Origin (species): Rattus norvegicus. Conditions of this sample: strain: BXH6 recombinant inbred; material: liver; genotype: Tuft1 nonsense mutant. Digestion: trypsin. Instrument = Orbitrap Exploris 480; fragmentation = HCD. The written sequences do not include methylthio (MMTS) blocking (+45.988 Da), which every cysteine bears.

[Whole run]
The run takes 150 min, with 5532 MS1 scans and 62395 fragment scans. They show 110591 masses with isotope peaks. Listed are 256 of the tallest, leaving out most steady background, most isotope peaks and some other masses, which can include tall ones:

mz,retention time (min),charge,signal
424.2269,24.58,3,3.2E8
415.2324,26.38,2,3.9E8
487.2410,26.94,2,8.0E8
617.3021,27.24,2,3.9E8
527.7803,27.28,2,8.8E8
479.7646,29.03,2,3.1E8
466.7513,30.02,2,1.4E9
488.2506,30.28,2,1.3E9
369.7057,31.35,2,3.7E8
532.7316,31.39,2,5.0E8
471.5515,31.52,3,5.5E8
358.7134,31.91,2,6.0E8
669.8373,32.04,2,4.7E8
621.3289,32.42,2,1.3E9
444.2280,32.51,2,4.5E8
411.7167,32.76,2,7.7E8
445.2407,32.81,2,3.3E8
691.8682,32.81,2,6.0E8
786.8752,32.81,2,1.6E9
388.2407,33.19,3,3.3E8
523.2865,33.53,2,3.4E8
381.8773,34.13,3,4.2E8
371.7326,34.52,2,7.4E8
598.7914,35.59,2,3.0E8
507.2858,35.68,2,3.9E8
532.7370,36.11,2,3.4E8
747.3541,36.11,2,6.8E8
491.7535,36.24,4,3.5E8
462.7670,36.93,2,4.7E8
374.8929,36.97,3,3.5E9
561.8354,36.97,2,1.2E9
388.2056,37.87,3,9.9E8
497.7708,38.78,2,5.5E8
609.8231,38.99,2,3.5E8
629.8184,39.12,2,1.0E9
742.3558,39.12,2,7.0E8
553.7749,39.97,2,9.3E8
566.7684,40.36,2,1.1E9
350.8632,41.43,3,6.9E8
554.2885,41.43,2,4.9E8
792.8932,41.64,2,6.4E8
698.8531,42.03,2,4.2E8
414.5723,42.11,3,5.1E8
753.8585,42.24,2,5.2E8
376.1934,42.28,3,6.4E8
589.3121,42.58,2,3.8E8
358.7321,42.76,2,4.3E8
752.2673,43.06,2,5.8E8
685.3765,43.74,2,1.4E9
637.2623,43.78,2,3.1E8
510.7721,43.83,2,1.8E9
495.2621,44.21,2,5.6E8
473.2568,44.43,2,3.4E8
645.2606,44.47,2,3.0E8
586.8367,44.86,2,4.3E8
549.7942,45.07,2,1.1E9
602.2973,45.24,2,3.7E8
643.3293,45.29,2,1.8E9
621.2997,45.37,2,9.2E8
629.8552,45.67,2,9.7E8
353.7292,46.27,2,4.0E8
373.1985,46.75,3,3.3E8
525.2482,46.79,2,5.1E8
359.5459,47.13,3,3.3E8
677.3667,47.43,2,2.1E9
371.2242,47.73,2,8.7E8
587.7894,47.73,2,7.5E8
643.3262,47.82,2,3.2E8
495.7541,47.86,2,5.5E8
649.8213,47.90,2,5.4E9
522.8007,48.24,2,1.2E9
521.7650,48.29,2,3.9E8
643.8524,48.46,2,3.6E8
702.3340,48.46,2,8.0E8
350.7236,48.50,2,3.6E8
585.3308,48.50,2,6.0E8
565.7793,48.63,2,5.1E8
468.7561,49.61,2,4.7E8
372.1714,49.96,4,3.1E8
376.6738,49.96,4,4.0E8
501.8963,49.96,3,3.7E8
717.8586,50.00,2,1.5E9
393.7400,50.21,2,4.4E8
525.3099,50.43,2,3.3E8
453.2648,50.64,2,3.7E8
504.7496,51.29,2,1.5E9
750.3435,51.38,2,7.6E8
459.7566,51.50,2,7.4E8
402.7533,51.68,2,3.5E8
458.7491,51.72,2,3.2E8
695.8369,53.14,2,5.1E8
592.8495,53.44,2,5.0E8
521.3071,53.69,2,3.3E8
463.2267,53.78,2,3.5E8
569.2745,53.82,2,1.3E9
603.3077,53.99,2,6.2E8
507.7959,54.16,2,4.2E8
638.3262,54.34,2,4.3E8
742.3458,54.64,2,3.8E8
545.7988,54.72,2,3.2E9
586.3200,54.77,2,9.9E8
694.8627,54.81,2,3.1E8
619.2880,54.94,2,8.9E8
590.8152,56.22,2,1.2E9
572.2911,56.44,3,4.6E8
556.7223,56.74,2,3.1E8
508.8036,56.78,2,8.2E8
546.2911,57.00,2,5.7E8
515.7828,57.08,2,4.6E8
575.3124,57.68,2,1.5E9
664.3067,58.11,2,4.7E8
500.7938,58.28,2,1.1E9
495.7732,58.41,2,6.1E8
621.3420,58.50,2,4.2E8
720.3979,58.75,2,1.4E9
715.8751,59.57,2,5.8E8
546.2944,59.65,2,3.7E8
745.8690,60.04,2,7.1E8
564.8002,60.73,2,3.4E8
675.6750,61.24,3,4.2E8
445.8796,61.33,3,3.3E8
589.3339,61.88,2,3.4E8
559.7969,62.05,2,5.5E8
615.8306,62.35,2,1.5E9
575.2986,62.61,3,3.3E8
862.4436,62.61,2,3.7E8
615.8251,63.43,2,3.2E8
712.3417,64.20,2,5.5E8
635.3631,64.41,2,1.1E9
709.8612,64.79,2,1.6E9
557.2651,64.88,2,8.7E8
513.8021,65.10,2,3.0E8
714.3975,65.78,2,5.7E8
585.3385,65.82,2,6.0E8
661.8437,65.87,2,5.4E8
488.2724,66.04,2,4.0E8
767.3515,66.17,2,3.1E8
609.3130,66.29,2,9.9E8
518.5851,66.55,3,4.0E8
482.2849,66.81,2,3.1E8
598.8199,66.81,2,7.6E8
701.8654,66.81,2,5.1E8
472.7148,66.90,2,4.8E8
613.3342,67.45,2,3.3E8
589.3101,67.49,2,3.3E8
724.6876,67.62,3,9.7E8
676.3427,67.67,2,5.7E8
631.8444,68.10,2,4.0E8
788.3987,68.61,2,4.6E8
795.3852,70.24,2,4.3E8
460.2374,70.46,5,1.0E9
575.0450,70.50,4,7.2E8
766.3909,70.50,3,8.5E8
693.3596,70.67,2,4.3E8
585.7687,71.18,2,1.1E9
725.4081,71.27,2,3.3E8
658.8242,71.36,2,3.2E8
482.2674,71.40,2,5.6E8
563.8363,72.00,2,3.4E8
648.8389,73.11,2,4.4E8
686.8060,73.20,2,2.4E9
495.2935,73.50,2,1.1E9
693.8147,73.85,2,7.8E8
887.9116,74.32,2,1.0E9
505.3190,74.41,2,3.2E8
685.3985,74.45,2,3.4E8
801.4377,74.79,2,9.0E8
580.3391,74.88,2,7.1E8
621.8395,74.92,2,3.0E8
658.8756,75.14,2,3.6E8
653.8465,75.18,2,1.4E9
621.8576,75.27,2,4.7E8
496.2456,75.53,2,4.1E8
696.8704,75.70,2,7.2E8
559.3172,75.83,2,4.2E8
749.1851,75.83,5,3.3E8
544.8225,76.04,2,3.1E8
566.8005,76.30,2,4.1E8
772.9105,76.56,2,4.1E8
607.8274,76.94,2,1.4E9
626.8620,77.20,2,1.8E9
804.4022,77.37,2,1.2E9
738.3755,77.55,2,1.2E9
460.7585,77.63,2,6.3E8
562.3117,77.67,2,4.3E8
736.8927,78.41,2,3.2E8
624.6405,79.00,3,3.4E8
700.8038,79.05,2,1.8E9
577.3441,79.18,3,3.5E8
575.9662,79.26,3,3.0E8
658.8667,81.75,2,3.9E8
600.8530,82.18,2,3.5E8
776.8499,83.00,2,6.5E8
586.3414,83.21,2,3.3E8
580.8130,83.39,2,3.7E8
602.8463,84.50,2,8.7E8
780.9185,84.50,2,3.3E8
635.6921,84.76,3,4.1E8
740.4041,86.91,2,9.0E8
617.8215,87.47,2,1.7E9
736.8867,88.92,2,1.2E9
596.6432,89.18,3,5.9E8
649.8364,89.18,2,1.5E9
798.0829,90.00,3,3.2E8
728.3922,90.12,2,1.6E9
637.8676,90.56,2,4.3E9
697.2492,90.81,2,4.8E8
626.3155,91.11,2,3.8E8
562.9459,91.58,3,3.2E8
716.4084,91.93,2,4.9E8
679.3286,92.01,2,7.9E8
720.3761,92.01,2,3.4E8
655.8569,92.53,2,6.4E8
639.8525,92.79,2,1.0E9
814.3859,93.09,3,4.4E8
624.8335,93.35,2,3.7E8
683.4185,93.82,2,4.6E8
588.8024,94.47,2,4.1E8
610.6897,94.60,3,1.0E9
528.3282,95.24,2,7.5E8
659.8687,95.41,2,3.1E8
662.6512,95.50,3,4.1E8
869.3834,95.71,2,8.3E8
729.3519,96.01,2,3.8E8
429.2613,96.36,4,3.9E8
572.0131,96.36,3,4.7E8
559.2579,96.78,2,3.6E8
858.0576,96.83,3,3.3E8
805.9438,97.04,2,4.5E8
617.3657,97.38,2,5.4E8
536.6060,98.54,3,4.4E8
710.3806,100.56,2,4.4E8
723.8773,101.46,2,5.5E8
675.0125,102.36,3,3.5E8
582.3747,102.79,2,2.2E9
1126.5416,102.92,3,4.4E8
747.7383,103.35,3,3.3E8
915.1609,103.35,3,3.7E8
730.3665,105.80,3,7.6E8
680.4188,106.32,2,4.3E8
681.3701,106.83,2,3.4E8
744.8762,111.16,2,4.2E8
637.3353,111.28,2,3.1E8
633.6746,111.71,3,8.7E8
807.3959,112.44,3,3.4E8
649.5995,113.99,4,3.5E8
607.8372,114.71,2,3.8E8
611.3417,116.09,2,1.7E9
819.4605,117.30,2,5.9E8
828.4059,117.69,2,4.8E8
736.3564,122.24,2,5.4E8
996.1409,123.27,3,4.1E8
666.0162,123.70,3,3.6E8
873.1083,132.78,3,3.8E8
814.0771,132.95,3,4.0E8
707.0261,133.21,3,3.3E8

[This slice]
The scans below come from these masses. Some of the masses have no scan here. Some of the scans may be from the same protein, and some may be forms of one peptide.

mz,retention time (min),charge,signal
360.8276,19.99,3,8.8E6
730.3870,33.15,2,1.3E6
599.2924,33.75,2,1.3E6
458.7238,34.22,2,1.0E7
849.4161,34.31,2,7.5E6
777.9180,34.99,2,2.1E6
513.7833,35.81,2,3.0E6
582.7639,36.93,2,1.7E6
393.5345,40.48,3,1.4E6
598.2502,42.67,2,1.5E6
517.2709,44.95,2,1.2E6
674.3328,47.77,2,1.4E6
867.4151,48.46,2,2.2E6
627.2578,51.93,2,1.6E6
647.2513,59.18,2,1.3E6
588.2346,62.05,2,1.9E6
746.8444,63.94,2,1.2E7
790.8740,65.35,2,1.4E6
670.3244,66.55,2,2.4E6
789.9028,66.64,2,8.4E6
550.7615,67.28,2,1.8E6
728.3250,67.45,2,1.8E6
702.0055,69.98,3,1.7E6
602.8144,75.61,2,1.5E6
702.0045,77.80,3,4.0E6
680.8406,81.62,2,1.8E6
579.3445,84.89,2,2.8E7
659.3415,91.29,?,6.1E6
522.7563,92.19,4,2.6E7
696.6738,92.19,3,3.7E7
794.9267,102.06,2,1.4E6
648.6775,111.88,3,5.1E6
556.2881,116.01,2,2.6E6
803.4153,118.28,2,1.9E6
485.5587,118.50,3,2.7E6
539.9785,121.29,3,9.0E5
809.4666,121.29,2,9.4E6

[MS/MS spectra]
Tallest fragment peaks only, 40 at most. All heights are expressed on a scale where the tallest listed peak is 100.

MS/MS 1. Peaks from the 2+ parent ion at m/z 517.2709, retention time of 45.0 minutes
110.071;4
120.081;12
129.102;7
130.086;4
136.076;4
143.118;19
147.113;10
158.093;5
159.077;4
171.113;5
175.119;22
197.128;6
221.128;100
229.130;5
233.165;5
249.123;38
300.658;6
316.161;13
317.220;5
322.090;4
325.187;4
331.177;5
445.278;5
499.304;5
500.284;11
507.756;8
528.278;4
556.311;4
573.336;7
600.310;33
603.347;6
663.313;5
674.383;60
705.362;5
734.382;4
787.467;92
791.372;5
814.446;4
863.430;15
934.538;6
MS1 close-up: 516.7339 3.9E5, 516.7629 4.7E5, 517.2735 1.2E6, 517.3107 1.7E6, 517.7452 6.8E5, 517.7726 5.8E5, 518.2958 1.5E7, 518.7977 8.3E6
Interpreted peaks: 147.113: y1 +K, 705.362: y6, 863.430: y8 +SA, 171.113: b2 +GI, 129.102: y1-18, 130.086: y1-17, 143.118: a2
Top hit: GISALQGEMK [probable, 90%]
From: Conserved oligomeric Golgi complex subunit 1 (Cog1, A0A8I6AFV4)

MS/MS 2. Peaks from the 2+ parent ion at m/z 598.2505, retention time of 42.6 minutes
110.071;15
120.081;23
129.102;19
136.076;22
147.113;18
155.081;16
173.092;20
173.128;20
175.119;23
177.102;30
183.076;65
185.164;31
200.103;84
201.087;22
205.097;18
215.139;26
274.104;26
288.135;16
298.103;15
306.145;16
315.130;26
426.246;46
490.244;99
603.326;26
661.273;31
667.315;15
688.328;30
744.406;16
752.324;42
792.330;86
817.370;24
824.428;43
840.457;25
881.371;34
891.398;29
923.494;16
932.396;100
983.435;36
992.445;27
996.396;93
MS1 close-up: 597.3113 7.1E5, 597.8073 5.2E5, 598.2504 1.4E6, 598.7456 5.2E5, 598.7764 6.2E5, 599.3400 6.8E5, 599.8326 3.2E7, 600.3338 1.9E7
Interpreted peaks: 175.119: y1 +R, 490.244: y4 +PAM[Oxidation], 603.326: y5 +L, 752.324: y6 +C, 881.371: y7 +E, 996.396: y8 +D, 200.103: b2 +AQ, 315.130: b3 +D, 426.246: y4-64, 688.328: y6-64, 817.370: y7-64, 932.396: y8-64, 183.076: b2-17, 298.103: b3-17
Top hit: AQDECLPAM[Oxidation]R [confident, 99%]
From: Histidine-rich glycoprotein (Hrg, Q99PS8)
Probably mixed in: GFTVMNENER/2 at m/z 598.77, with 205.097: b2, 306.145: b3, 792.330: y6, 891.398: y7, 992.445: y8

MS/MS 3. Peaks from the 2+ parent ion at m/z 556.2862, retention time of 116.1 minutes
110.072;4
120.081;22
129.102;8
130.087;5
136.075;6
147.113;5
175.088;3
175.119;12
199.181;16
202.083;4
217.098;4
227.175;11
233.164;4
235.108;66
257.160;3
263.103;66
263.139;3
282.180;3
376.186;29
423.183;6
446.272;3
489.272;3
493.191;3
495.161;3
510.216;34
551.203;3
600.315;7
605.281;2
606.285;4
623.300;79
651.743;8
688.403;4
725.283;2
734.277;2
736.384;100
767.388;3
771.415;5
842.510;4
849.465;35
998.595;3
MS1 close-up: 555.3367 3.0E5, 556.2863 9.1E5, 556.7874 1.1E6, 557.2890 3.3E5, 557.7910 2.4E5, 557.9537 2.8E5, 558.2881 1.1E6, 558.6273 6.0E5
Interpreted peaks: 175.119: y1 +R, 423.183: y3 +CV, 510.216: y4 +S, 623.300: y5 +L, 736.384: y6 +I, 849.465: y7 +I, 263.103: b2 +DF, 376.186: b3 +I, 489.272: b4 +I, 257.160: y2-17, 493.191: y4-17, 235.108: a2, 199.181: int II-28, 227.175: int II, 120.081: imm(F)
Top hit: DFIILSCVR [confident, 99%]
From: Regulator of nonsense transcripts 1 (Upf1, A0A0U1RS25)

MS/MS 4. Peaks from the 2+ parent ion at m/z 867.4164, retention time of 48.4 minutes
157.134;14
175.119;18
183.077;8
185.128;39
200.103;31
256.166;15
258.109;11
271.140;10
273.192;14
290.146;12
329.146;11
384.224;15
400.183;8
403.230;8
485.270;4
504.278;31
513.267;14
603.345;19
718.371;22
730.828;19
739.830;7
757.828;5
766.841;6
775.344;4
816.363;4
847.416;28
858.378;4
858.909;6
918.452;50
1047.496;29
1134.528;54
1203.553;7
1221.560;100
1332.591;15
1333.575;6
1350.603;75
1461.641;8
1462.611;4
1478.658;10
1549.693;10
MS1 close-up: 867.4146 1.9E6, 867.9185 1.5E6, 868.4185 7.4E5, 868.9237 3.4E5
Interpreted peaks: 175.119: y1 +R, 290.146: y2 +D, 403.230: y3 +I, 504.278: y4 +T, 603.345: y5 +V, 718.371: y6 +D, 847.416: y7 +E, 918.452: y8 +A, 1047.496: y9 +E, 1134.528: y10 +S, 1221.560: y11 +S, 1350.603: y12 +E, 1478.658: y13 +Q, 739.830: y13^2, 1549.693: y14 +A, 185.128: b2 +LA, 256.166: b3 +A, 384.224: b4 +Q, 513.267: b5 +E, 1203.553: y11-18, 1332.591: y12-18, 1333.575: y12-17, 1461.641: y13-17, 730.828: y13-18^2, 766.841: y14-17^2, 157.134: a2, 485.270: a5, 200.103: int AQ, 258.109: int QE, 271.140: int AAQ, 329.146: int AQE, 400.183: int AAQE
Top hit: LAAQESSEAEDVTIDR [confident, 99%]
From: WASH complex subunit 2 (Washc2, Q80X08)

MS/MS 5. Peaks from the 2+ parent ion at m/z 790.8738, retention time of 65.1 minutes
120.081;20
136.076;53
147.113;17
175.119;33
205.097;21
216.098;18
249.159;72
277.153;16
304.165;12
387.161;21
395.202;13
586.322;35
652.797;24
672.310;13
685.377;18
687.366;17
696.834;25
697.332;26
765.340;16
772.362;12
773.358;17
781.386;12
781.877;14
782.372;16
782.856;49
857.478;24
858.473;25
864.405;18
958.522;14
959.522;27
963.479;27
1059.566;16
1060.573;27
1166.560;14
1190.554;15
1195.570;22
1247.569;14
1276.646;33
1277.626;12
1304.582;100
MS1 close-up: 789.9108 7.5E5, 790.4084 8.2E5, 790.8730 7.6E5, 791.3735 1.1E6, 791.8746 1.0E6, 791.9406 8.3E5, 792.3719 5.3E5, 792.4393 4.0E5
Interpreted peaks: 147.113: y1 +K, 765.340: y6, 864.405: y7 +V, 963.479: y8 +V, 216.098: b2 +NT, 781.877: prec-18^2, 782.372: prec-17^2
Top hit: NTDTSVVVSWEESK [probable, 90%]
From: Myomesin-1 (Myom1, A0A8I6GBP8)

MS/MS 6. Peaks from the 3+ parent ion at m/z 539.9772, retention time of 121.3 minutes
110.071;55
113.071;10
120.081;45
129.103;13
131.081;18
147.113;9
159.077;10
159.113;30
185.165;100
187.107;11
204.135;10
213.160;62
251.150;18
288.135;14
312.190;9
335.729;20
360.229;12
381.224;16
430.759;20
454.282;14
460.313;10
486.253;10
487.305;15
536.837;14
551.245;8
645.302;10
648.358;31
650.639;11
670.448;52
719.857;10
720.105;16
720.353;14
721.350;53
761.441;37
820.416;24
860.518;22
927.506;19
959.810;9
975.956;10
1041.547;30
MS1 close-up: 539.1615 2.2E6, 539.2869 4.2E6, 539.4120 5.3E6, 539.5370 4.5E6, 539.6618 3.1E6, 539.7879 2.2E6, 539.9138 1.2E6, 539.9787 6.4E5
Interpreted peaks: 147.113: y1 +K, 460.313: y4 +TIV, 670.448: y6 +PL, 335.729: y6^2, 213.160: b2 +IV, 360.229: b3 +F, 129.103: y1-18, 185.165: a2, 312.190: int PLT, 120.081: imm(F)
Top hit: IVFVPGCSVPLTIVK [probable, 90%]
From: Arginine--tRNA ligase, cytoplasmic (Rars1, P40329)
Probably mixed in: SVLDAAQIVGLNCLR/3 at m/z 539.96, with 187.107: b2, 486.253: b5, 551.245: y4, 721.350: y6, 820.416: y7

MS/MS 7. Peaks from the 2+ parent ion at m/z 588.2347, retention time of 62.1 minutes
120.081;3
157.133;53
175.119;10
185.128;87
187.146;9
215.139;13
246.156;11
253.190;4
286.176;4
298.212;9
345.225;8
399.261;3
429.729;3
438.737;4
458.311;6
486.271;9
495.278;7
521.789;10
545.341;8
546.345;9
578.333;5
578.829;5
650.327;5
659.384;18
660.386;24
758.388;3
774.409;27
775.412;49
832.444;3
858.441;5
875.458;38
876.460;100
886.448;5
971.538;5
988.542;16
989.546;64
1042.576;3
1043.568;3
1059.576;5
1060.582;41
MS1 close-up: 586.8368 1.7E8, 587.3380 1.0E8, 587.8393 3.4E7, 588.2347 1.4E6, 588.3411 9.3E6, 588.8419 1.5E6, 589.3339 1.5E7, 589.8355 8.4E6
Interpreted peaks: 175.119: y1 +R, 650.327: y5, 120.081: imm(F)
Top hit: CDNFTTSWR [probable, 90%]
From: Plectin (Plec, P30427)
Probably mixed in: IALTDNSLVAR/2 at m/z 586.84, with 185.128: b2, 246.156: y2, 298.212: b3, 345.225: y3, 399.261: b4, 458.311: y4, 545.341: y5, 659.384: y6, 774.409: y7, 875.458: y8, 988.542: y9, 1059.576: y10

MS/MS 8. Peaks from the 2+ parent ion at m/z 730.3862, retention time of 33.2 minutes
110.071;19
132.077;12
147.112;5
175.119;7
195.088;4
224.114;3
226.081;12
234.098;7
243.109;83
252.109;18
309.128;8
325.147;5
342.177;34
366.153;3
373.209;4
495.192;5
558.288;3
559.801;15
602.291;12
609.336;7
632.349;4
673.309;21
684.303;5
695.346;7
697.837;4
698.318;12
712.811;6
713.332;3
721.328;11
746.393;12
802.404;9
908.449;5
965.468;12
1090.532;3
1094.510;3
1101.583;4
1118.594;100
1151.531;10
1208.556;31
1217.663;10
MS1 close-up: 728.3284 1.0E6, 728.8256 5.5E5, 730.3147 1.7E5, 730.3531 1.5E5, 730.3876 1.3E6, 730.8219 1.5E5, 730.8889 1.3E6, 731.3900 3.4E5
Interpreted peaks: 147.112: y1 +K, 373.209: y3 +PE, 558.288: y5 +AN, 695.346: y6 +H, 908.449: y8 +NV, 1118.594: y10 +PI, 559.801: y10^2, 1217.663: y11 +V, 609.336: y11^2, 243.109: b2 +NQ, 342.177: b3 +V, 226.081: b2-17, 325.147: b3-17, 632.349: int PINVHA, 110.071: imm(H)
Top hit: NQVPINVHANPEK [confident, 99%]
From: Myomesin-1 (Myom1, A0A8I6GBP8)

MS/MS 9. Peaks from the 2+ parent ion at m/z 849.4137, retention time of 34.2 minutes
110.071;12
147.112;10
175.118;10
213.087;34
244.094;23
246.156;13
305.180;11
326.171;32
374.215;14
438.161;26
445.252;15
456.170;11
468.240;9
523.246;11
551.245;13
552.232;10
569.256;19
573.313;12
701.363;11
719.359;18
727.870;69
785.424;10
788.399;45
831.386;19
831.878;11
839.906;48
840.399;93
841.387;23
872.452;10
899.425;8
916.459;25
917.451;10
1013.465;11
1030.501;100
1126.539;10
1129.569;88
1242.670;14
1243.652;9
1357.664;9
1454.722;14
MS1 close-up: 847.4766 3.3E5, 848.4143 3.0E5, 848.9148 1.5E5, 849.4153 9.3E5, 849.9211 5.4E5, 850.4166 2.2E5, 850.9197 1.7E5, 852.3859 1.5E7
Interpreted peaks: 175.118: y1 +R, 246.156: y2 +A, 374.215: y3 +Q, 445.252: y4 +A, 573.313: y5 +Q, 701.363: y6 +Q, 788.399: y7 +S, 916.459: y8 +Q, 1030.501: y9 +N, 1129.569: y10 +V, 1242.670: y11 +I, 1357.664: y12 +D, 1454.722: y13 +P, 727.870: y13^2, 244.094: b2 +EN, 456.170: b4 +PD, 569.256: b5 +I, 899.425: y8-17, 1013.465: y9-17, 719.359: y13-17^2, 438.161: b4-18, 551.245: b5-18, 552.232: b5-17, 840.399: prec-18^2, 213.087: int PD, 326.171: int PDI
Top hit: ENPDIVNQSQQAQAR [confident, 99%]
From: E3 ubiquitin-protein ligase ARIH2 (Arih2, A0A8I6A0Y1)

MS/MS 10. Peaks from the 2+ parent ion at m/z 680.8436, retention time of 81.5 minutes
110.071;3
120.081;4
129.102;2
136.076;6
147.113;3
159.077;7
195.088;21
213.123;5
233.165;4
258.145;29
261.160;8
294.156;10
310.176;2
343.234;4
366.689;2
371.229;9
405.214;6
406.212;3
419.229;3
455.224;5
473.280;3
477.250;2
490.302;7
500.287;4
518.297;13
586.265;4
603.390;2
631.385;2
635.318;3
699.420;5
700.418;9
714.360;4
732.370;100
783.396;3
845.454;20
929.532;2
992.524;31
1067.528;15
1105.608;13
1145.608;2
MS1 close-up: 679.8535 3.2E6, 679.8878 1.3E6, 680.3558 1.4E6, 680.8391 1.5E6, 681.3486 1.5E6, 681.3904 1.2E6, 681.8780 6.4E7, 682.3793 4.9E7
Interpreted peaks: 147.113: y1 +K, 310.176: y2 +Y, 1067.528: y9, 195.088: b2 +GH, 294.156: b3 +V, 129.102: y1-18, 110.071: imm(H), 136.076: imm(Y)
Top hit: GHVPLLAVCDYK [probable, 90%]
From: Plectin (Plec, P30427)

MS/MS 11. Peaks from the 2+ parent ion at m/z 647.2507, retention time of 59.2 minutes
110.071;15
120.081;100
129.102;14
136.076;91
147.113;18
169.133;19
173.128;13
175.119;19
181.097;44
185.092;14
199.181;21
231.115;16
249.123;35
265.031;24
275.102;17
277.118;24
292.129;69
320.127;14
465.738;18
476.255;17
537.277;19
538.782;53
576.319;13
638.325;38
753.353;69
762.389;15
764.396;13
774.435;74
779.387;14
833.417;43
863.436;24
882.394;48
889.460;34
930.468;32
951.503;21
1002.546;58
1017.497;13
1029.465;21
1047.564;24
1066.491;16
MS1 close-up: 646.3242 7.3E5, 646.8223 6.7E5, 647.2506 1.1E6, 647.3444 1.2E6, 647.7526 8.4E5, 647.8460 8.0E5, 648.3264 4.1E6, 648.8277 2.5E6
Interpreted peaks: 175.119: y1 +R, 537.277: y4 +AQY, 638.325: y5 +T, 753.353: y6 +D, 882.394: y7 +E, 1029.465: y8 +F, 265.031: b2 +CD, 120.081: imm(F), 136.076: imm(Y)
Top hit: CDFEDTAQYR [confident, 99%]
From: Myomesin-1 (Myom1, A0A8I6GBP8)

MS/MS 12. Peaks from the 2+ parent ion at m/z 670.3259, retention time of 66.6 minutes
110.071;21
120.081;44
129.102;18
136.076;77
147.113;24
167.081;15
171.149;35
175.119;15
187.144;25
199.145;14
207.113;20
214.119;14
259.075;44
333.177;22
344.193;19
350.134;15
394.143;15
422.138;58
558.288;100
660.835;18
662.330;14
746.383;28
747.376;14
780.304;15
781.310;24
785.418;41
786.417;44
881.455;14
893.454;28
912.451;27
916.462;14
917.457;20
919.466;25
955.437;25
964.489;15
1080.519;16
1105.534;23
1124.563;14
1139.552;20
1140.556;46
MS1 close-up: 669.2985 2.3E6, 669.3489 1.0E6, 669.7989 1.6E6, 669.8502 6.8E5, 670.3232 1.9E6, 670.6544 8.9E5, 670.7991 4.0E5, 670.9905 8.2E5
Interpreted peaks: 175.119: y1 +R, 662.330: y5, 919.466: y8 +GTV, 1105.534: y10 +DA, 350.134: b3 +YAD, 207.113: a2, 136.076: imm(Y)
Top hit: YADAGTVQDMLR [probable, 90%]
From: Conserved oligomeric Golgi complex subunit 1 (Cog1, A0A8I6AFV4)

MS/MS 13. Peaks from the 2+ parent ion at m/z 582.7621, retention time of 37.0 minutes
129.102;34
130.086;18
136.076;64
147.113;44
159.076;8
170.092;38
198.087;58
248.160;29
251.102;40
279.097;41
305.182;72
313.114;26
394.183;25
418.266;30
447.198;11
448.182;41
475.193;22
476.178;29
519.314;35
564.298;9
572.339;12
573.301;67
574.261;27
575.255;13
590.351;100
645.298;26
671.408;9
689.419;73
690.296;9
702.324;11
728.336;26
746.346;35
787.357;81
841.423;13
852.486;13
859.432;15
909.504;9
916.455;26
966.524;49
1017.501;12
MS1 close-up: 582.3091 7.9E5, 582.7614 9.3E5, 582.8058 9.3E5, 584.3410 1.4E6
Interpreted peaks: 690.296: y6, 787.357: y7 +P, 394.183: y7^2, 279.097: b2 +DY, 251.102: a2, 136.076: imm(Y)
Top hit: DYVPSEDSPR [probable, 90%]
From: Myomesin-1 (Myom1, A0A8I6GBP8)

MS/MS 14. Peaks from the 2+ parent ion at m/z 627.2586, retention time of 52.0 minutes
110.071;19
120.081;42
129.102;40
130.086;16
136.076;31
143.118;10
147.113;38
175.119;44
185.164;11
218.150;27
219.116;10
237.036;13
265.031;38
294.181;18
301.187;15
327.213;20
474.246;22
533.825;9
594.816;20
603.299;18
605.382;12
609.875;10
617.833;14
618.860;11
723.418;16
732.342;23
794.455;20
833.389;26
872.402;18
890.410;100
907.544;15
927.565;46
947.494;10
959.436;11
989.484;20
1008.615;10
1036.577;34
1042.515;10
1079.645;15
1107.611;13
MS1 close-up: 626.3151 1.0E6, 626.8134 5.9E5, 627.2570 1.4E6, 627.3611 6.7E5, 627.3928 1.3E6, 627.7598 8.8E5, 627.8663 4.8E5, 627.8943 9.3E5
Interpreted peaks: 175.119: y1 +R, 603.299: y4 +NWQ, 732.342: y5 +E, 833.389: y6 +T, 890.410: y7 +G, 989.484: y8 +V, 265.031: b2 +CD, 872.402: y7-18, 237.036: a2
Top hit: CDVGTENWQR [confident, 99%]
From: Myomesin-1 (Myom1, A0A8I6GBP8)

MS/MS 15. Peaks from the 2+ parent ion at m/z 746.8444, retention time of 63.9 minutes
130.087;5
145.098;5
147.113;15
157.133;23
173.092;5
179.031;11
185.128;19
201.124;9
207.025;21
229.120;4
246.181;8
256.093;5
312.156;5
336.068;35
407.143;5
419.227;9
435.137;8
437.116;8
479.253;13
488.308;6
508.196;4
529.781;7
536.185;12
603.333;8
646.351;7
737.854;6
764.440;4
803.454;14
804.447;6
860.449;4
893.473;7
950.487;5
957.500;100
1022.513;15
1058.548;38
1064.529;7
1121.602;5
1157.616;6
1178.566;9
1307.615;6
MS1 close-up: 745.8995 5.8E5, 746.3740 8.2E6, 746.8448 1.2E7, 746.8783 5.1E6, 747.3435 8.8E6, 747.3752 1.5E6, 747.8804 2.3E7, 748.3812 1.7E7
Interpreted peaks: 147.113: y1 +K, 419.227: y4 +SGQ, 646.351: y6 +NI, 860.449: y8 +DV, 957.500: y9 +P, 479.253: y9^2, 1058.548: y10 +T, 529.781: y10^2, 1157.616: y11 +V, 207.025: b2 +GC, 336.068: b3 +E, 435.137: b4 +V, 536.185: b5 +T, 130.087: y1-17, 179.031: a2, 407.143: a4, 201.124: int VT, 229.120: int EV, 312.156: int PDV
Top hit: GCEVTPDVNISGQK [confident, 99%]
From: FERM domain containing kindlin 2 (Fermt2, A0A8I6G699)
Probably mixed in: ALENNM[Oxidation]SLDEIVK/2 at m/z 746.37, with 185.128: b2, 246.181: y2, 488.308: y4, 603.333: y5, 803.454: y7, 950.487: y8, 1064.529: y9, 1178.566: y10, 1307.615: y11

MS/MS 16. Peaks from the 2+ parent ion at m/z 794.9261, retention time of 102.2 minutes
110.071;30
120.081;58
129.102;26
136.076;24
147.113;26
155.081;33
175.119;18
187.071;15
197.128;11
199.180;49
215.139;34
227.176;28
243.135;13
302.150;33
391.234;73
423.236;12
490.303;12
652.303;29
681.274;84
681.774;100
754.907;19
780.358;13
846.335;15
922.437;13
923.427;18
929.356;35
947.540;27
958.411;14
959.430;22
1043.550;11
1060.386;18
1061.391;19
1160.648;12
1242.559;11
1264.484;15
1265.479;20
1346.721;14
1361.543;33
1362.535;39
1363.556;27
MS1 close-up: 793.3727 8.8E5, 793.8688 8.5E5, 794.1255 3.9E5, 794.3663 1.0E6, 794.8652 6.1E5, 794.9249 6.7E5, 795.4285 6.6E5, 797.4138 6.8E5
Interpreted peaks: 147.113: y1 +K, 391.234: y3 +PF, 490.303: y4 +V, 947.540: y8, 1160.648: y10 +NV, 1346.721: y12 +GE, 243.135: b2 +EL, 129.102: y1-18, 215.139: a2, 120.081: imm(F)
Top hit: ELGENVNMVLVPFK [probable, 90%]
From: CMP-N-acetylneuraminate-beta-galactosamide-alpha-2,3-sialyltransferase 1 (St3gal1, Q6H8N0)
Probably mixed in: IIPGFMCQGGDFTR/2 at m/z 794.36, with 175.119: y1, 227.176: b2, 423.236: y3, 652.303: y6, 929.356: y8, 1264.484: y11, 1361.543: y12

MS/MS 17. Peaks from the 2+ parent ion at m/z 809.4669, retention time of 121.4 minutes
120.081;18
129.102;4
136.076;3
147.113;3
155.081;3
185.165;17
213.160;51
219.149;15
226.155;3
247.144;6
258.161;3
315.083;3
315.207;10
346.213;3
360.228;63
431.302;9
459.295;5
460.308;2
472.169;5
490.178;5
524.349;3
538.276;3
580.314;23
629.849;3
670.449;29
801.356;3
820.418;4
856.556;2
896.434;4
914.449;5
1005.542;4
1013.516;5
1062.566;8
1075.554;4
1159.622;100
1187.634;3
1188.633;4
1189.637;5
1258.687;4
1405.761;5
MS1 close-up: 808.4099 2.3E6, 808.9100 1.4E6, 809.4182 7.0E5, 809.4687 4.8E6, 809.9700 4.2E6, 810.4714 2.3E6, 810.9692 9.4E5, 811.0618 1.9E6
The same neutral mass as scan 6, at another charge and at about the same time. Shared peaks include scan 6's b2, b3, y1, y4 and y6.
Interpreted peaks: 147.113: y1 +K, 460.308: y4 +TIV, 670.449: y6 +PL, 856.556: y8 +SV, 1005.542: y9 +C, 1062.566: y10 +G, 1159.622: y11 +P, 580.314: y11^2, 1258.687: y12 +V, 629.849: y12^2, 1405.761: y13 +F, 213.160: b2 +IV, 360.228: b3 +F, 459.295: b4 +V, 129.102: y1-18, 185.165: a2, 431.302: a4, 155.081: int PG, 219.149: int VF-28, 247.144: int VF, 346.213: int VFV, 490.178: int PGCSV, 120.081: imm(F)
Top hit: IVFVPGCSVPLTIVK [probable, 90%]
From: Arginine--tRNA ligase, cytoplasmic (Rars1, P40329)

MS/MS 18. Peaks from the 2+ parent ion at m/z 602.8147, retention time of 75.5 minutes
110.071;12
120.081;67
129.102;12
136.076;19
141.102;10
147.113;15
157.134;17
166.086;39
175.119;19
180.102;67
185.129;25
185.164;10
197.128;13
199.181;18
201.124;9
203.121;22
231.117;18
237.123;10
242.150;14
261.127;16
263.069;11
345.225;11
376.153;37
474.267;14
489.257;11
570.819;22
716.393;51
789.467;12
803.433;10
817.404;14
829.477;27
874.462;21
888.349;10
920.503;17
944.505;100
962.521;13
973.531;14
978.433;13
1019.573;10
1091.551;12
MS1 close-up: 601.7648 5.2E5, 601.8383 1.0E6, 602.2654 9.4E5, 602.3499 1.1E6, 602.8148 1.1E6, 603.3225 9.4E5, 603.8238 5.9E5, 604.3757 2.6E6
Interpreted peaks: 175.119: y1 +R, 345.225: y3 +GL, 474.267: y4 +E, 716.393: y6 +LE, 829.477: y7 +L, 944.505: y8 +D, 261.127: b2 +LM[Oxidation], 376.153: b3 +D, 197.128: b2-64, 570.819: prec-64^2
Top hit: LM[Oxidation]DLLEEGLR [confident, 99%]
From: Arginine--tRNA ligase, cytoplasmic (Rars1, P40329)

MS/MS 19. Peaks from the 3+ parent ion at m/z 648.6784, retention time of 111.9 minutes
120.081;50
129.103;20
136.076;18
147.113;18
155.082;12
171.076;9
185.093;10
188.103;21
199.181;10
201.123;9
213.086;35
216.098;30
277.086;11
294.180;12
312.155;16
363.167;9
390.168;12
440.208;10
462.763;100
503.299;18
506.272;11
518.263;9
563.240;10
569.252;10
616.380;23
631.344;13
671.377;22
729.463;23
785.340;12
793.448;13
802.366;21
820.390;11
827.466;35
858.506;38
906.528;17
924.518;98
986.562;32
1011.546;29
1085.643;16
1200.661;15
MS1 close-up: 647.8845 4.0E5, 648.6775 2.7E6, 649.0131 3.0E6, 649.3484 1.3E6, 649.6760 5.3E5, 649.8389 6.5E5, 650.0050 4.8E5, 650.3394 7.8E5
Interpreted peaks: 147.113: y1 +K, 294.180: y2 +F, 671.377: y5 +TYL, 827.466: y7 +GV, 924.518: y8 +P, 462.763: y8^2, 1011.546: y9 +S, 506.272: y9^2, 216.098: b2 +NT, 363.167: b3 +F, 563.240: b5 +AE, 820.390: b8 +VTG, 129.103: y1-18, 802.366: b8-18, 188.103: a2, 155.082: int PG, 185.093: int SP, 201.123: int VT, 518.263: int PGVTY, 631.344: int PGVTYL, 120.081: imm(F), 136.076: imm(Y)
Top hit: NTFAEVTGLSPGVTYLFK [confident, 99%]
From: Fibronectin (Fn1, P04937)

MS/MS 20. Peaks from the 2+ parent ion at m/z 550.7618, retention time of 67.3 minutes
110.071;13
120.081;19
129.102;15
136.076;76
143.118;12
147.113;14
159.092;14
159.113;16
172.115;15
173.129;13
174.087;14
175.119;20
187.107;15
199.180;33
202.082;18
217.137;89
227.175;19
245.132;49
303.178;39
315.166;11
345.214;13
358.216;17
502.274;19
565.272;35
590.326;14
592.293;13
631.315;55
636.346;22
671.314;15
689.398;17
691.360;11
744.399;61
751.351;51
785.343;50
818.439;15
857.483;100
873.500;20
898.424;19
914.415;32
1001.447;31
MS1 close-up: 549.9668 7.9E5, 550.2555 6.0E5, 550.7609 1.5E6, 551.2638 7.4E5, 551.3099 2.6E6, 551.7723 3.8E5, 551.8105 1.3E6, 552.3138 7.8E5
Interpreted peaks: 175.119: y1 +R, 303.178: y2 +Q, 565.272: y4 +FD, 751.351: y5 +W, 914.415: y6 +Y, 1001.447: y7 +S, 187.107: b2 +VS, 159.113: a2, 120.081: imm(F), 136.076: imm(Y), 159.092: imm(W)
Top hit: VSYWFDQR [confident, 99%]
From: CMP-N-acetylneuraminate-beta-galactosamide-alpha-2,3-sialyltransferase 1 (St3gal1, Q6H8N0)

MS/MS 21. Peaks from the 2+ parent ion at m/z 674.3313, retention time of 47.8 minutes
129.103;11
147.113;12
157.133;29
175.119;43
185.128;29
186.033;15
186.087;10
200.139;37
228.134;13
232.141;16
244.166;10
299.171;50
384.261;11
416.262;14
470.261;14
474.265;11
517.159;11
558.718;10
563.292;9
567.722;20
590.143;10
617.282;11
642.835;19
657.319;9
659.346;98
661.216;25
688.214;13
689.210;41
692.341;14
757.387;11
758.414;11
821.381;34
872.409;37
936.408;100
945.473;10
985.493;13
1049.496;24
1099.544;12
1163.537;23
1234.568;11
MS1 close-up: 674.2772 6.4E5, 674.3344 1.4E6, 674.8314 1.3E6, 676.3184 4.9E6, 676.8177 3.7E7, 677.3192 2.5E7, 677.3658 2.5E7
Interpreted peaks: 175.119: y1 +R, 416.262: y3 +LQ, 563.292: y4 +M[Oxidation], 692.341: y5 +E, 821.381: y6 +E, 936.408: y7 +D, 1049.496: y8 +I, 1163.537: y9 +N, 1234.568: y10 +A, 185.128: b2 +LA, 299.171: b3 +N, 757.387: y6-64, 872.409: y7-64, 985.493: y8-64, 1099.544: y9-64, 157.133: a2, 186.087: int AN, 200.139: int NI-28, 228.134: int NI
Top hit: LANIDEEM[Oxidation]LQR [confident, 99%]
From: Arginine--tRNA ligase, cytoplasmic (Rars1, P40329)

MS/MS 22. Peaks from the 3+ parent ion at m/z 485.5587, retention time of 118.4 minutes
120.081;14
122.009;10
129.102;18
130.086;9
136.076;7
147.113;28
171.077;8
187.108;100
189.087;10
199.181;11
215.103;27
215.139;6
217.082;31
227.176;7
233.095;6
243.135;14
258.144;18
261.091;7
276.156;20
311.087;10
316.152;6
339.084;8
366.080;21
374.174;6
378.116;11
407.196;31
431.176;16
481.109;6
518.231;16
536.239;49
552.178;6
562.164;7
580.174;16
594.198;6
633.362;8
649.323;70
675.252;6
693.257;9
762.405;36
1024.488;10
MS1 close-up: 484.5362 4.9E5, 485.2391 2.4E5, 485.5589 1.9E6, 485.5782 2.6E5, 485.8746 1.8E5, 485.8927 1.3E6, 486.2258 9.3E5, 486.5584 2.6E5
Interpreted peaks: 147.113: y1 +K, 276.156: y2 +E, 407.196: y3 +M, 536.239: y4 +E, 649.323: y5 +I, 762.405: y6 +L, 1024.488: y8 +CL, 215.103: b2 +DV, 316.152: b3 +T, 431.176: b4 +D, 580.174: b5 +C, 693.257: b6 +L, 129.102: y1-18, 130.086: y1-17, 258.144: y2-18, 518.231: y4-18, 562.164: b5-18, 675.252: b6-18, 187.108: a2, 552.178: a5, 189.087: int TD-28, 199.181: int LL-28, 215.139: int IE-28, 217.082: int TD, 227.176: int LL, 233.095: int EM-28, 243.135: int IE, 261.091: int EM, 366.080: int TDC, 374.174: int IEM, 378.116: int DCL
Top hit: DVTDCLLIEMEK [confident, 99%]
From: Cytochrome P450 2E1 (Cyp2e1, P05182)

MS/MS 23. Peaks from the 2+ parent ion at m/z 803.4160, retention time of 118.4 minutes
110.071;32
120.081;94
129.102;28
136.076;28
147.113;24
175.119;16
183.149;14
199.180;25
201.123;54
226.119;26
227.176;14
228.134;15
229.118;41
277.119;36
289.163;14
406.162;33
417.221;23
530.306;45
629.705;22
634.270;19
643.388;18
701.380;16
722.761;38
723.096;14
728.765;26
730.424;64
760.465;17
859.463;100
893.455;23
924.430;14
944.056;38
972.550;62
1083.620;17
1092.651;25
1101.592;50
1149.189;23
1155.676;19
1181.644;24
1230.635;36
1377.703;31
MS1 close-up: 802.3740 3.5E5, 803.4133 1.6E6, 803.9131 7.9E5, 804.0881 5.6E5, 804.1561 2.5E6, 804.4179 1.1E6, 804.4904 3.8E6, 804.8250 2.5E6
Interpreted peaks: 175.119: y1 +R, 289.163: y2 +N, 417.221: y3 +Q, 530.306: y4 +L, 643.388: y5 +I, 730.424: y6 +S, 859.463: y7 +E, 972.550: y8 +I, 1101.592: y9 +E, 1230.635: y10 +E, 1377.703: y11 +F, 229.118: b2 +EV, 634.270: b5 +FEE, 201.123: a2, 199.180: int IL-28, 227.176: int IL, 277.119: int FE, 406.162: int FEE, 120.081: imm(F)
Top hit: EVFEEIESILQNR [confident, 99%]
From: Secernin 3 (Scrn3, A0A0G2K189)

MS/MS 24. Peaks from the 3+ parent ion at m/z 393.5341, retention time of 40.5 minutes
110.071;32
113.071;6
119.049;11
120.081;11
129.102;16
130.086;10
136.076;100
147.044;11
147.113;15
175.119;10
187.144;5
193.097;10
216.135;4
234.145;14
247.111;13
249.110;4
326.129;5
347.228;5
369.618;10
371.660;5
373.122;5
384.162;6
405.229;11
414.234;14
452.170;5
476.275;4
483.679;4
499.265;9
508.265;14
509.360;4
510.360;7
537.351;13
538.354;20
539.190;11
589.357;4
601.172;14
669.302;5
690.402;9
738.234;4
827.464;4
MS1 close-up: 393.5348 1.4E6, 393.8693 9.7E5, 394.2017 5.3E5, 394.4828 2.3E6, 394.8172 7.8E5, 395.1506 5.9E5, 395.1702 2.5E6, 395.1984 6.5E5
Interpreted peaks: 147.113: y1 +K, 234.145: y2 +S, 347.228: y3 +I, 476.275: y4 +E, 589.357: y5 +L, 690.402: y6 +T, 827.464: y7 +H, 414.234: y7^2, 508.265: y9^2 +GM, 129.102: y1-18, 130.086: y1-17, 216.135: y2-18, 405.229: y7-18^2, 499.265: y9-18^2, 193.097: a2, 326.129: int GMH, 110.071: imm(H), 136.076: imm(Y)
Top hit: YGMHTLEISK [confident, 99%]
From: Myomesin-1 (Myom1, A0A8I6GBP8)

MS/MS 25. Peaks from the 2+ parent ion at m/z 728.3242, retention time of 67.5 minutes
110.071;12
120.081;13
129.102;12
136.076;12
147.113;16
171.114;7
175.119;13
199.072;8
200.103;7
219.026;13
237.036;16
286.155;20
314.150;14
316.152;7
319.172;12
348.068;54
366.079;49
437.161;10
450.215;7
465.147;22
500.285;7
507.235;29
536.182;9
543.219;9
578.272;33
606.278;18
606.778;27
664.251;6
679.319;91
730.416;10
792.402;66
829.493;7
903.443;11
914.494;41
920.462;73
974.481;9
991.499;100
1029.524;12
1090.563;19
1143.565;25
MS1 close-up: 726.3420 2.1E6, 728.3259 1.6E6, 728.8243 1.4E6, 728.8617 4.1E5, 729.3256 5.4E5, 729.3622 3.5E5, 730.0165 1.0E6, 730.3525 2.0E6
Interpreted peaks: 175.119: y1 +R, 319.172: y3 +SG, 450.215: y4 +M, 507.235: y5 +G, 578.272: y6 +A, 679.319: y7 +T, 792.402: y8 +L, 920.462: y9 +Q, 991.499: y10 +A, 1090.563: y11 +V, 237.036: b2 +CS, 366.079: b3 +E, 465.147: b4 +V, 536.182: b5 +A, 903.443: y9-17, 974.481: y10-17, 219.026: b2-18, 348.068: b3-18, 171.114: int VA, 200.103: int AQ, 316.152: int SEV
Top hit: CSEVAQLTAGMSGR [confident, 99%]
From: ATPase family AAA domain-containing protein 3A (Atad3a, Q3KRE0)

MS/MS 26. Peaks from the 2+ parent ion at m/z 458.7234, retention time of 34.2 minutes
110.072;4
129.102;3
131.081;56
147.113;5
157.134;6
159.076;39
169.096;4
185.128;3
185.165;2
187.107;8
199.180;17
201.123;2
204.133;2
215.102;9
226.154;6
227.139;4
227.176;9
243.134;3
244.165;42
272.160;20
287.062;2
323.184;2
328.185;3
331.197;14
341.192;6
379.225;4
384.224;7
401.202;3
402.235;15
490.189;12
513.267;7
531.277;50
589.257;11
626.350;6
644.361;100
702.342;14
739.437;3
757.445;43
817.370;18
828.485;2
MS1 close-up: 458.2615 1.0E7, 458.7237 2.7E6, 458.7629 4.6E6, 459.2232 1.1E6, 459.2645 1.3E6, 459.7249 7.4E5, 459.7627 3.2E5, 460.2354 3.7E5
Interpreted peaks: 147.113: y1 +K, 204.133: y2 +G, 341.192: y3 +H, 490.189: y4 +C, 589.257: y5 +V, 702.342: y6 +L, 817.370: y7 +D, 215.102: b2 +VD, 328.185: b3 +L, 129.102: y1-18, 323.184: y3-18, 187.107: a2, 110.072: imm(H)
Top hit: VDLVCHGK [confident, 99%]
From: Ethanolamine-phosphate cytidylyltransferase (Pcyt2, O88637)
Probably mixed in: SAILEASPK/2 at m/z 458.26, with 159.076: b2, 244.165: y2, 272.160: b3, 331.197: y3, 402.235: y4, 531.277: y5, 644.361: y6, 757.445: y7, 828.485: y8

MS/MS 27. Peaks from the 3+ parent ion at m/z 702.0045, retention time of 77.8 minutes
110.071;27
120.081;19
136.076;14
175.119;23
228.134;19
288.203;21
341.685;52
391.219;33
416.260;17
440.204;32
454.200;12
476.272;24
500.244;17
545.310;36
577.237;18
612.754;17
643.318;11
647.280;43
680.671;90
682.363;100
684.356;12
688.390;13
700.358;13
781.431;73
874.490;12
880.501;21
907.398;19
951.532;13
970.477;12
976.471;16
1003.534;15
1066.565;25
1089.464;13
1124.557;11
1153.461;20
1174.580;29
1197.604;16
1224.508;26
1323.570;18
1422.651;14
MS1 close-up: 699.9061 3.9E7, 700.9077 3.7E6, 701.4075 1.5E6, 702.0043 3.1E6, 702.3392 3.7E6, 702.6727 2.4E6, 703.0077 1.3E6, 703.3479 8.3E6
Interpreted peaks: 175.119: y1 +R, 416.260: y3 +IQ, 545.310: y4 +E, 682.363: y5 +H, 341.685: y5^2, 781.431: y6 +V, 391.219: y6^2, 880.501: y7 +V, 951.532: y8 +A, 476.272: y8^2, 1066.565: y9 +D, 1197.604: y10 +M, 500.244: b4, 647.280: b5 +M[Oxidation], 907.398: b7 +PY, 454.200: b7^2, 1153.461: b9 +MD, 577.237: b9^2, 1224.508: b10 +A, 612.754: b10^2, 1323.570: b11 +V, 1422.651: b12 +V, 1089.464: b9-64, 680.671: prec-64^3, 110.071: imm(H), 136.076: imm(Y)
Top hit: DRLDM[Oxidation]PYMDAVVHEIQR [confident, 99%]
From: Cytochrome P450 2E1 (Cyp2e1, P05182)

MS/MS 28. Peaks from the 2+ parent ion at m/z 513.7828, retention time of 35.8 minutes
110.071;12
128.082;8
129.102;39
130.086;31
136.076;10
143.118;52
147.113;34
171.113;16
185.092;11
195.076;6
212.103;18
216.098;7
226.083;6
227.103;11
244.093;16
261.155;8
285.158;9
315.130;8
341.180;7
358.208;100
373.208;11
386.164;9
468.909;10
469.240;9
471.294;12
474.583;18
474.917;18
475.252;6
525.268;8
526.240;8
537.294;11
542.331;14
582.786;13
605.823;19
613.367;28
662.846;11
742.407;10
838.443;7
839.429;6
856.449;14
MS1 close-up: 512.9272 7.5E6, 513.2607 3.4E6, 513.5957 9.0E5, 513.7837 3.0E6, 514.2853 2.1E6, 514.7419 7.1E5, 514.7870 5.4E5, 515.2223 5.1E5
Interpreted peaks: 147.113: y1 +K, 261.155: y2 +N, 358.208: y3 +P, 471.294: y4 +I, 542.331: y5 +A, 613.367: y6 +A, 742.407: y7 +E, 856.449: y8 +N, 171.113: b2 +GL, 285.158: b3 +N, 129.102: y1-18, 130.086: y1-17, 341.180: y3-17, 838.443: y8-18, 839.429: y8-17, 143.118: a2, 212.103: int PN, 216.098: int NE-28, 226.083: int NE-18, 244.093: int NE, 315.130: int NEA, 386.164: int NEAA
Top hit: GLNEAAIPNK [confident, 99%]
From: Myomesin-1 (Myom1, A0A8I6GBP8)

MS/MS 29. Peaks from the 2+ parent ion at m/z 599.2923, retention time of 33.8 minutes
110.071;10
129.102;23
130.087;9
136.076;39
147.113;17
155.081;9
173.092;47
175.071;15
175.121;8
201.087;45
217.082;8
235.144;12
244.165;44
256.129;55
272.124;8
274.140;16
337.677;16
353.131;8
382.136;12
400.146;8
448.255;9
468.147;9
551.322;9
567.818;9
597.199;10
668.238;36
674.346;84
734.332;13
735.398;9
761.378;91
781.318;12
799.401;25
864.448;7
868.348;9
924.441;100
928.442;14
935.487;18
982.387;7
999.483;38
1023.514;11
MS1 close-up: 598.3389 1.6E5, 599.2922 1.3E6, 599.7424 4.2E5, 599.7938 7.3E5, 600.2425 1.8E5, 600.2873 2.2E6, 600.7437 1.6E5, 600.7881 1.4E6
Interpreted peaks: 175.121: y1 +R, 448.255: y4 +SSV, 674.346: y6 +PE, 337.677: y6^2, 761.378: y7 +S, 924.441: y8 +Y, 1023.514: y9 +V, 175.071: b2 +SS, 274.140: b3 +V, 256.129: b3-18, 217.082: int ES, 136.076: imm(Y)
Top hit: SSVYSPESSVR [confident, 99%]
From: Inositol hexakisphosphate and diphosphoinositol-pentakisphosphate kinase (Ppip5k2, A0ABK0LQY2)
Probably mixed in: AEAETM[Oxidation]YQIK/2 at m/z 600.29, with 147.113: y1, 201.087: b2, 272.124: b3, 551.322: y4, 799.401: y6, 928.442: y7, 999.483: y8

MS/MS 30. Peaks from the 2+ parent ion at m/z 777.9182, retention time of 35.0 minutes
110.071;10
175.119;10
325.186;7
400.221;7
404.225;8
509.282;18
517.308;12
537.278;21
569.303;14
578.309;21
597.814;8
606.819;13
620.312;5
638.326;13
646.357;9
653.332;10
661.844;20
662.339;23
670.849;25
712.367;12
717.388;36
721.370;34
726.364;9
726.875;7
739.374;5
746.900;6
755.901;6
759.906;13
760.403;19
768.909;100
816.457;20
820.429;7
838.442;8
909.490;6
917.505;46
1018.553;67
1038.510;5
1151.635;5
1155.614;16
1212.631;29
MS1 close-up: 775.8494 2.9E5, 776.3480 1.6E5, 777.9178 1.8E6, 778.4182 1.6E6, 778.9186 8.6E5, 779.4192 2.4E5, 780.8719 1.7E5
Interpreted peaks: 175.119: y1 +R, 404.225: y3 +TQ, 517.308: y4 +L, 646.357: y5 +E, 717.388: y6 +A, 816.457: y7 +V, 917.505: y8 +T, 1018.553: y9 +T, 1155.614: y10 +H, 578.309: y10^2, 1212.631: y11 +G, 606.819: y11^2, 670.849: y12^2 +Q, 721.370: y13^2 +T, 400.221: b4, 537.278: b5 +H, 638.326: b6 +T, 739.374: b7 +T, 838.442: b8 +V, 569.303: y10-18^2, 597.814: y11-18^2, 661.844: y12-18^2, 662.339: y12-17^2, 712.367: y13-18^2, 325.186: b3-18, 620.312: b6-18, 820.429: b8-18, 509.282: a5, 768.909: prec-18^2, 110.071: imm(H)
Top hit: LTQGHTTVAELTQR [confident, 99%]
From: Plectin (Plec, P30427)

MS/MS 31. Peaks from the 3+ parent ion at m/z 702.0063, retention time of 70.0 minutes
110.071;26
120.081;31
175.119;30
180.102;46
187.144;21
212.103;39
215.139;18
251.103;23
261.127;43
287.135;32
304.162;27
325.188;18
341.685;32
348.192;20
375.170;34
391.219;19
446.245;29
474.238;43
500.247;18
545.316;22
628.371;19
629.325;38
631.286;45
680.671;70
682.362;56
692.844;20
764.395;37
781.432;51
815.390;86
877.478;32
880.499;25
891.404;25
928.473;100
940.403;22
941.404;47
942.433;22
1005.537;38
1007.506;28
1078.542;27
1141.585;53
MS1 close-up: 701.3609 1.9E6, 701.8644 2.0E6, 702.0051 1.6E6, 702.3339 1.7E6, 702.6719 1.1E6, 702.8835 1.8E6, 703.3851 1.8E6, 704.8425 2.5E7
The same precursor as scan 27, but 8 min earlier. A modification may sit on another residue here, which would move the fragments between the two sites. Shared peaks include scan 27's b4, y1, y5, y5^2, y6, y6^2 and y7.
Interpreted peaks: 175.119: y1 +R, 682.362: y5, 341.685: y5^2, 781.432: y6 +V, 391.219: y6^2, 880.499: y7 +V, 500.247: b4, 631.286: b5 +M, 891.404: b7 +PY, 680.671: prec-64^3, 110.071: imm(H)
Top hit: DRLDMPYM[Oxidation]DAVVHEIQR [probable, 90%]
From: Cytochrome P450 2E1 (Cyp2e1, P05182)
Probably mixed in: TNALQISEPLYR/2 at m/z 702.88, with 287.135: b3, 764.395: y6, 877.478: y7, 1005.537: y8

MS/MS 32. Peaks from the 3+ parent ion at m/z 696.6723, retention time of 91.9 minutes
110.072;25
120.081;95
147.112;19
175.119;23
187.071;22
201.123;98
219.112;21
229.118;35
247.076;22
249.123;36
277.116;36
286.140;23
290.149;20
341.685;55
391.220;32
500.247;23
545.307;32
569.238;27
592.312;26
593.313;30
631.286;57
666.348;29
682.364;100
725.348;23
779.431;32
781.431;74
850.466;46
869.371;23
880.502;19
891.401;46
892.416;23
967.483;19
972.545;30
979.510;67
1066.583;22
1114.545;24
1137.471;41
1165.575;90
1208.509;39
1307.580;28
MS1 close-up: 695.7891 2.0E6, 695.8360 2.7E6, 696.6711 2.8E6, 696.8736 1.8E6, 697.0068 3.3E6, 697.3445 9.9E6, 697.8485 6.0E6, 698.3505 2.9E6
Compared with scan 27, the neutral mass is about 16.00 Da lighter. Shared peaks include that scan's b4, y1, y4, y5, y5^2, y6, y6^2 and y7. Moved by the same mass, divided by the ion's charge: scan 27's b5 to 631.286, b7 to 891.401, b9 to 1137.471, b9^2 to 569.238, b10 to 1208.509.
Interpreted peaks: 175.119: y1 +R, 545.307: y4 +EIQ, 682.364: y5 +H, 341.685: y5^2, 781.431: y6 +V, 391.220: y6^2, 880.502: y7 +V, 500.247: b4, 631.286: b5 +M, 891.401: b7 +PY, 1137.471: b9 +MD, 569.238: b9^2, 1208.509: b10 +A, 1307.580: b11 +V, 187.071: int DA, 201.123: int LD-28, 229.118: int LD, 247.076: int DM, 286.140: int DAV, 110.072: imm(H)
Top hit: DRLDMPYMDAVVHEIQR [confident, 99%]
From: Cytochrome P450 2E1 (Cyp2e1, P05182)

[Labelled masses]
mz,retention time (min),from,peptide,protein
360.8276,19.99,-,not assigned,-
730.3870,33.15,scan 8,NQVPINVHANPEK,Myom1
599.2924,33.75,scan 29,SSVYSPESSVR,Ppip5k2
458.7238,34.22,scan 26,VDLVCHGK,Pcyt2
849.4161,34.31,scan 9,ENPDIVNQSQQAQAR,Arih2
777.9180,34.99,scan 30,LTQGHTTVAELTQR,Plec
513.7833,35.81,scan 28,GLNEAAIPNK,Myom1
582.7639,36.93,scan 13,DYVPSEDSPR,Myom1
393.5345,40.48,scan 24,YGMHTLEISK,Myom1
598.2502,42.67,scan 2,AQDECLPAM[Oxidation]R,Hrg
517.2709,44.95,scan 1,GISALQGEMK,Cog1
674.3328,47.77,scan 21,LANIDEEM[Oxidation]LQR,Rars1
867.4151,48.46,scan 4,LAAQESSEAEDVTIDR,Washc2
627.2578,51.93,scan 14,CDVGTENWQR,Myom1
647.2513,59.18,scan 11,CDFEDTAQYR,Myom1
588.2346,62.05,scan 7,CDNFTTSWR,Plec
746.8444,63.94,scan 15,GCEVTPDVNISGQK,Fermt2
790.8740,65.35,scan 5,NTDTSVVVSWEESK,Myom1
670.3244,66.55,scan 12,YADAGTVQDMLR,Cog1
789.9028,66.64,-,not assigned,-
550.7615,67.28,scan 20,VSYWFDQR,St3gal1
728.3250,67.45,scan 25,CSEVAQLTAGMSGR,Atad3a
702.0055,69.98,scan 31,DRLDMPYM[Oxidation]DAVVHEIQR,Cyp2e1
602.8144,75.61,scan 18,LM[Oxidation]DLLEEGLR,Rars1
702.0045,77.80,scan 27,DRLDM[Oxidation]PYMDAVVHEIQR,Cyp2e1
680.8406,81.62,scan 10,GHVPLLAVCDYK,Plec
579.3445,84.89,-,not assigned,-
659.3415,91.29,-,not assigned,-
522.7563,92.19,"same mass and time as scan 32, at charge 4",DRLDMPYMDAVVHEIQR,Cyp2e1
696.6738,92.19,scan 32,DRLDMPYMDAVVHEIQR,Cyp2e1
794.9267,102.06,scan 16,ELGENVNMVLVPFK,St3gal1
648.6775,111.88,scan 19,NTFAEVTGLSPGVTYLFK,Fn1
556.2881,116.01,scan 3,DFIILSCVR,Upf1
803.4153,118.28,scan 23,EVFEEIESILQNR,Scrn3
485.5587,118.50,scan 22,DVTDCLLIEMEK,Cyp2e1
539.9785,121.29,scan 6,IVFVPGCSVPLTIVK,Rars1
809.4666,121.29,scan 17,IVFVPGCSVPLTIVK,Rars1

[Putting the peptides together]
- Scans 1 and 12: 2 peptides of Conserved oligomeric Golgi complex subunit 1 (Cog1, A0A8I6AFV4). These scans cover residues 328-337 and 580-591 of its 1002 residues.
- Scans 5, 8, 11, 13, 14, 24 and 28: 7 peptides of Myomesin-1 (Myom1, A0A8I6GBP8). These scans cover residues 317-329, 336-355, 679-688, 753-766, 1093-1102 and 1178-1187 of its 1689 residues.
- Scans 6, 17, 18 and 21: 3 peptides of Arginine--tRNA ligase, cytoplasmic (Rars1, P40329). These scans cover residues 363-377, 462-471 and 547-557 of its 660 residues.
- Scans 7, 10 and 30: 3 peptides of Plectin (Plec, P30427). These scans cover residues 323-331, 945-956 and 2812-2825 of its 4687 residues.
- Scans 16 and 20: 2 peptides of CMP-N-acetylneuraminate-beta-galactosamide-alpha-2,3-sialyltransferase 1 (St3gal1, Q6H8N0). These scans cover residues 70-77 and 197-210 of its 340 residues.
- Scans 22, 27, 31 and 32: 2 peptides of Cytochrome P450 2E1 (Cyp2e1, P05182). These scans cover residues 264-275 and 343-359 of its 493 residues.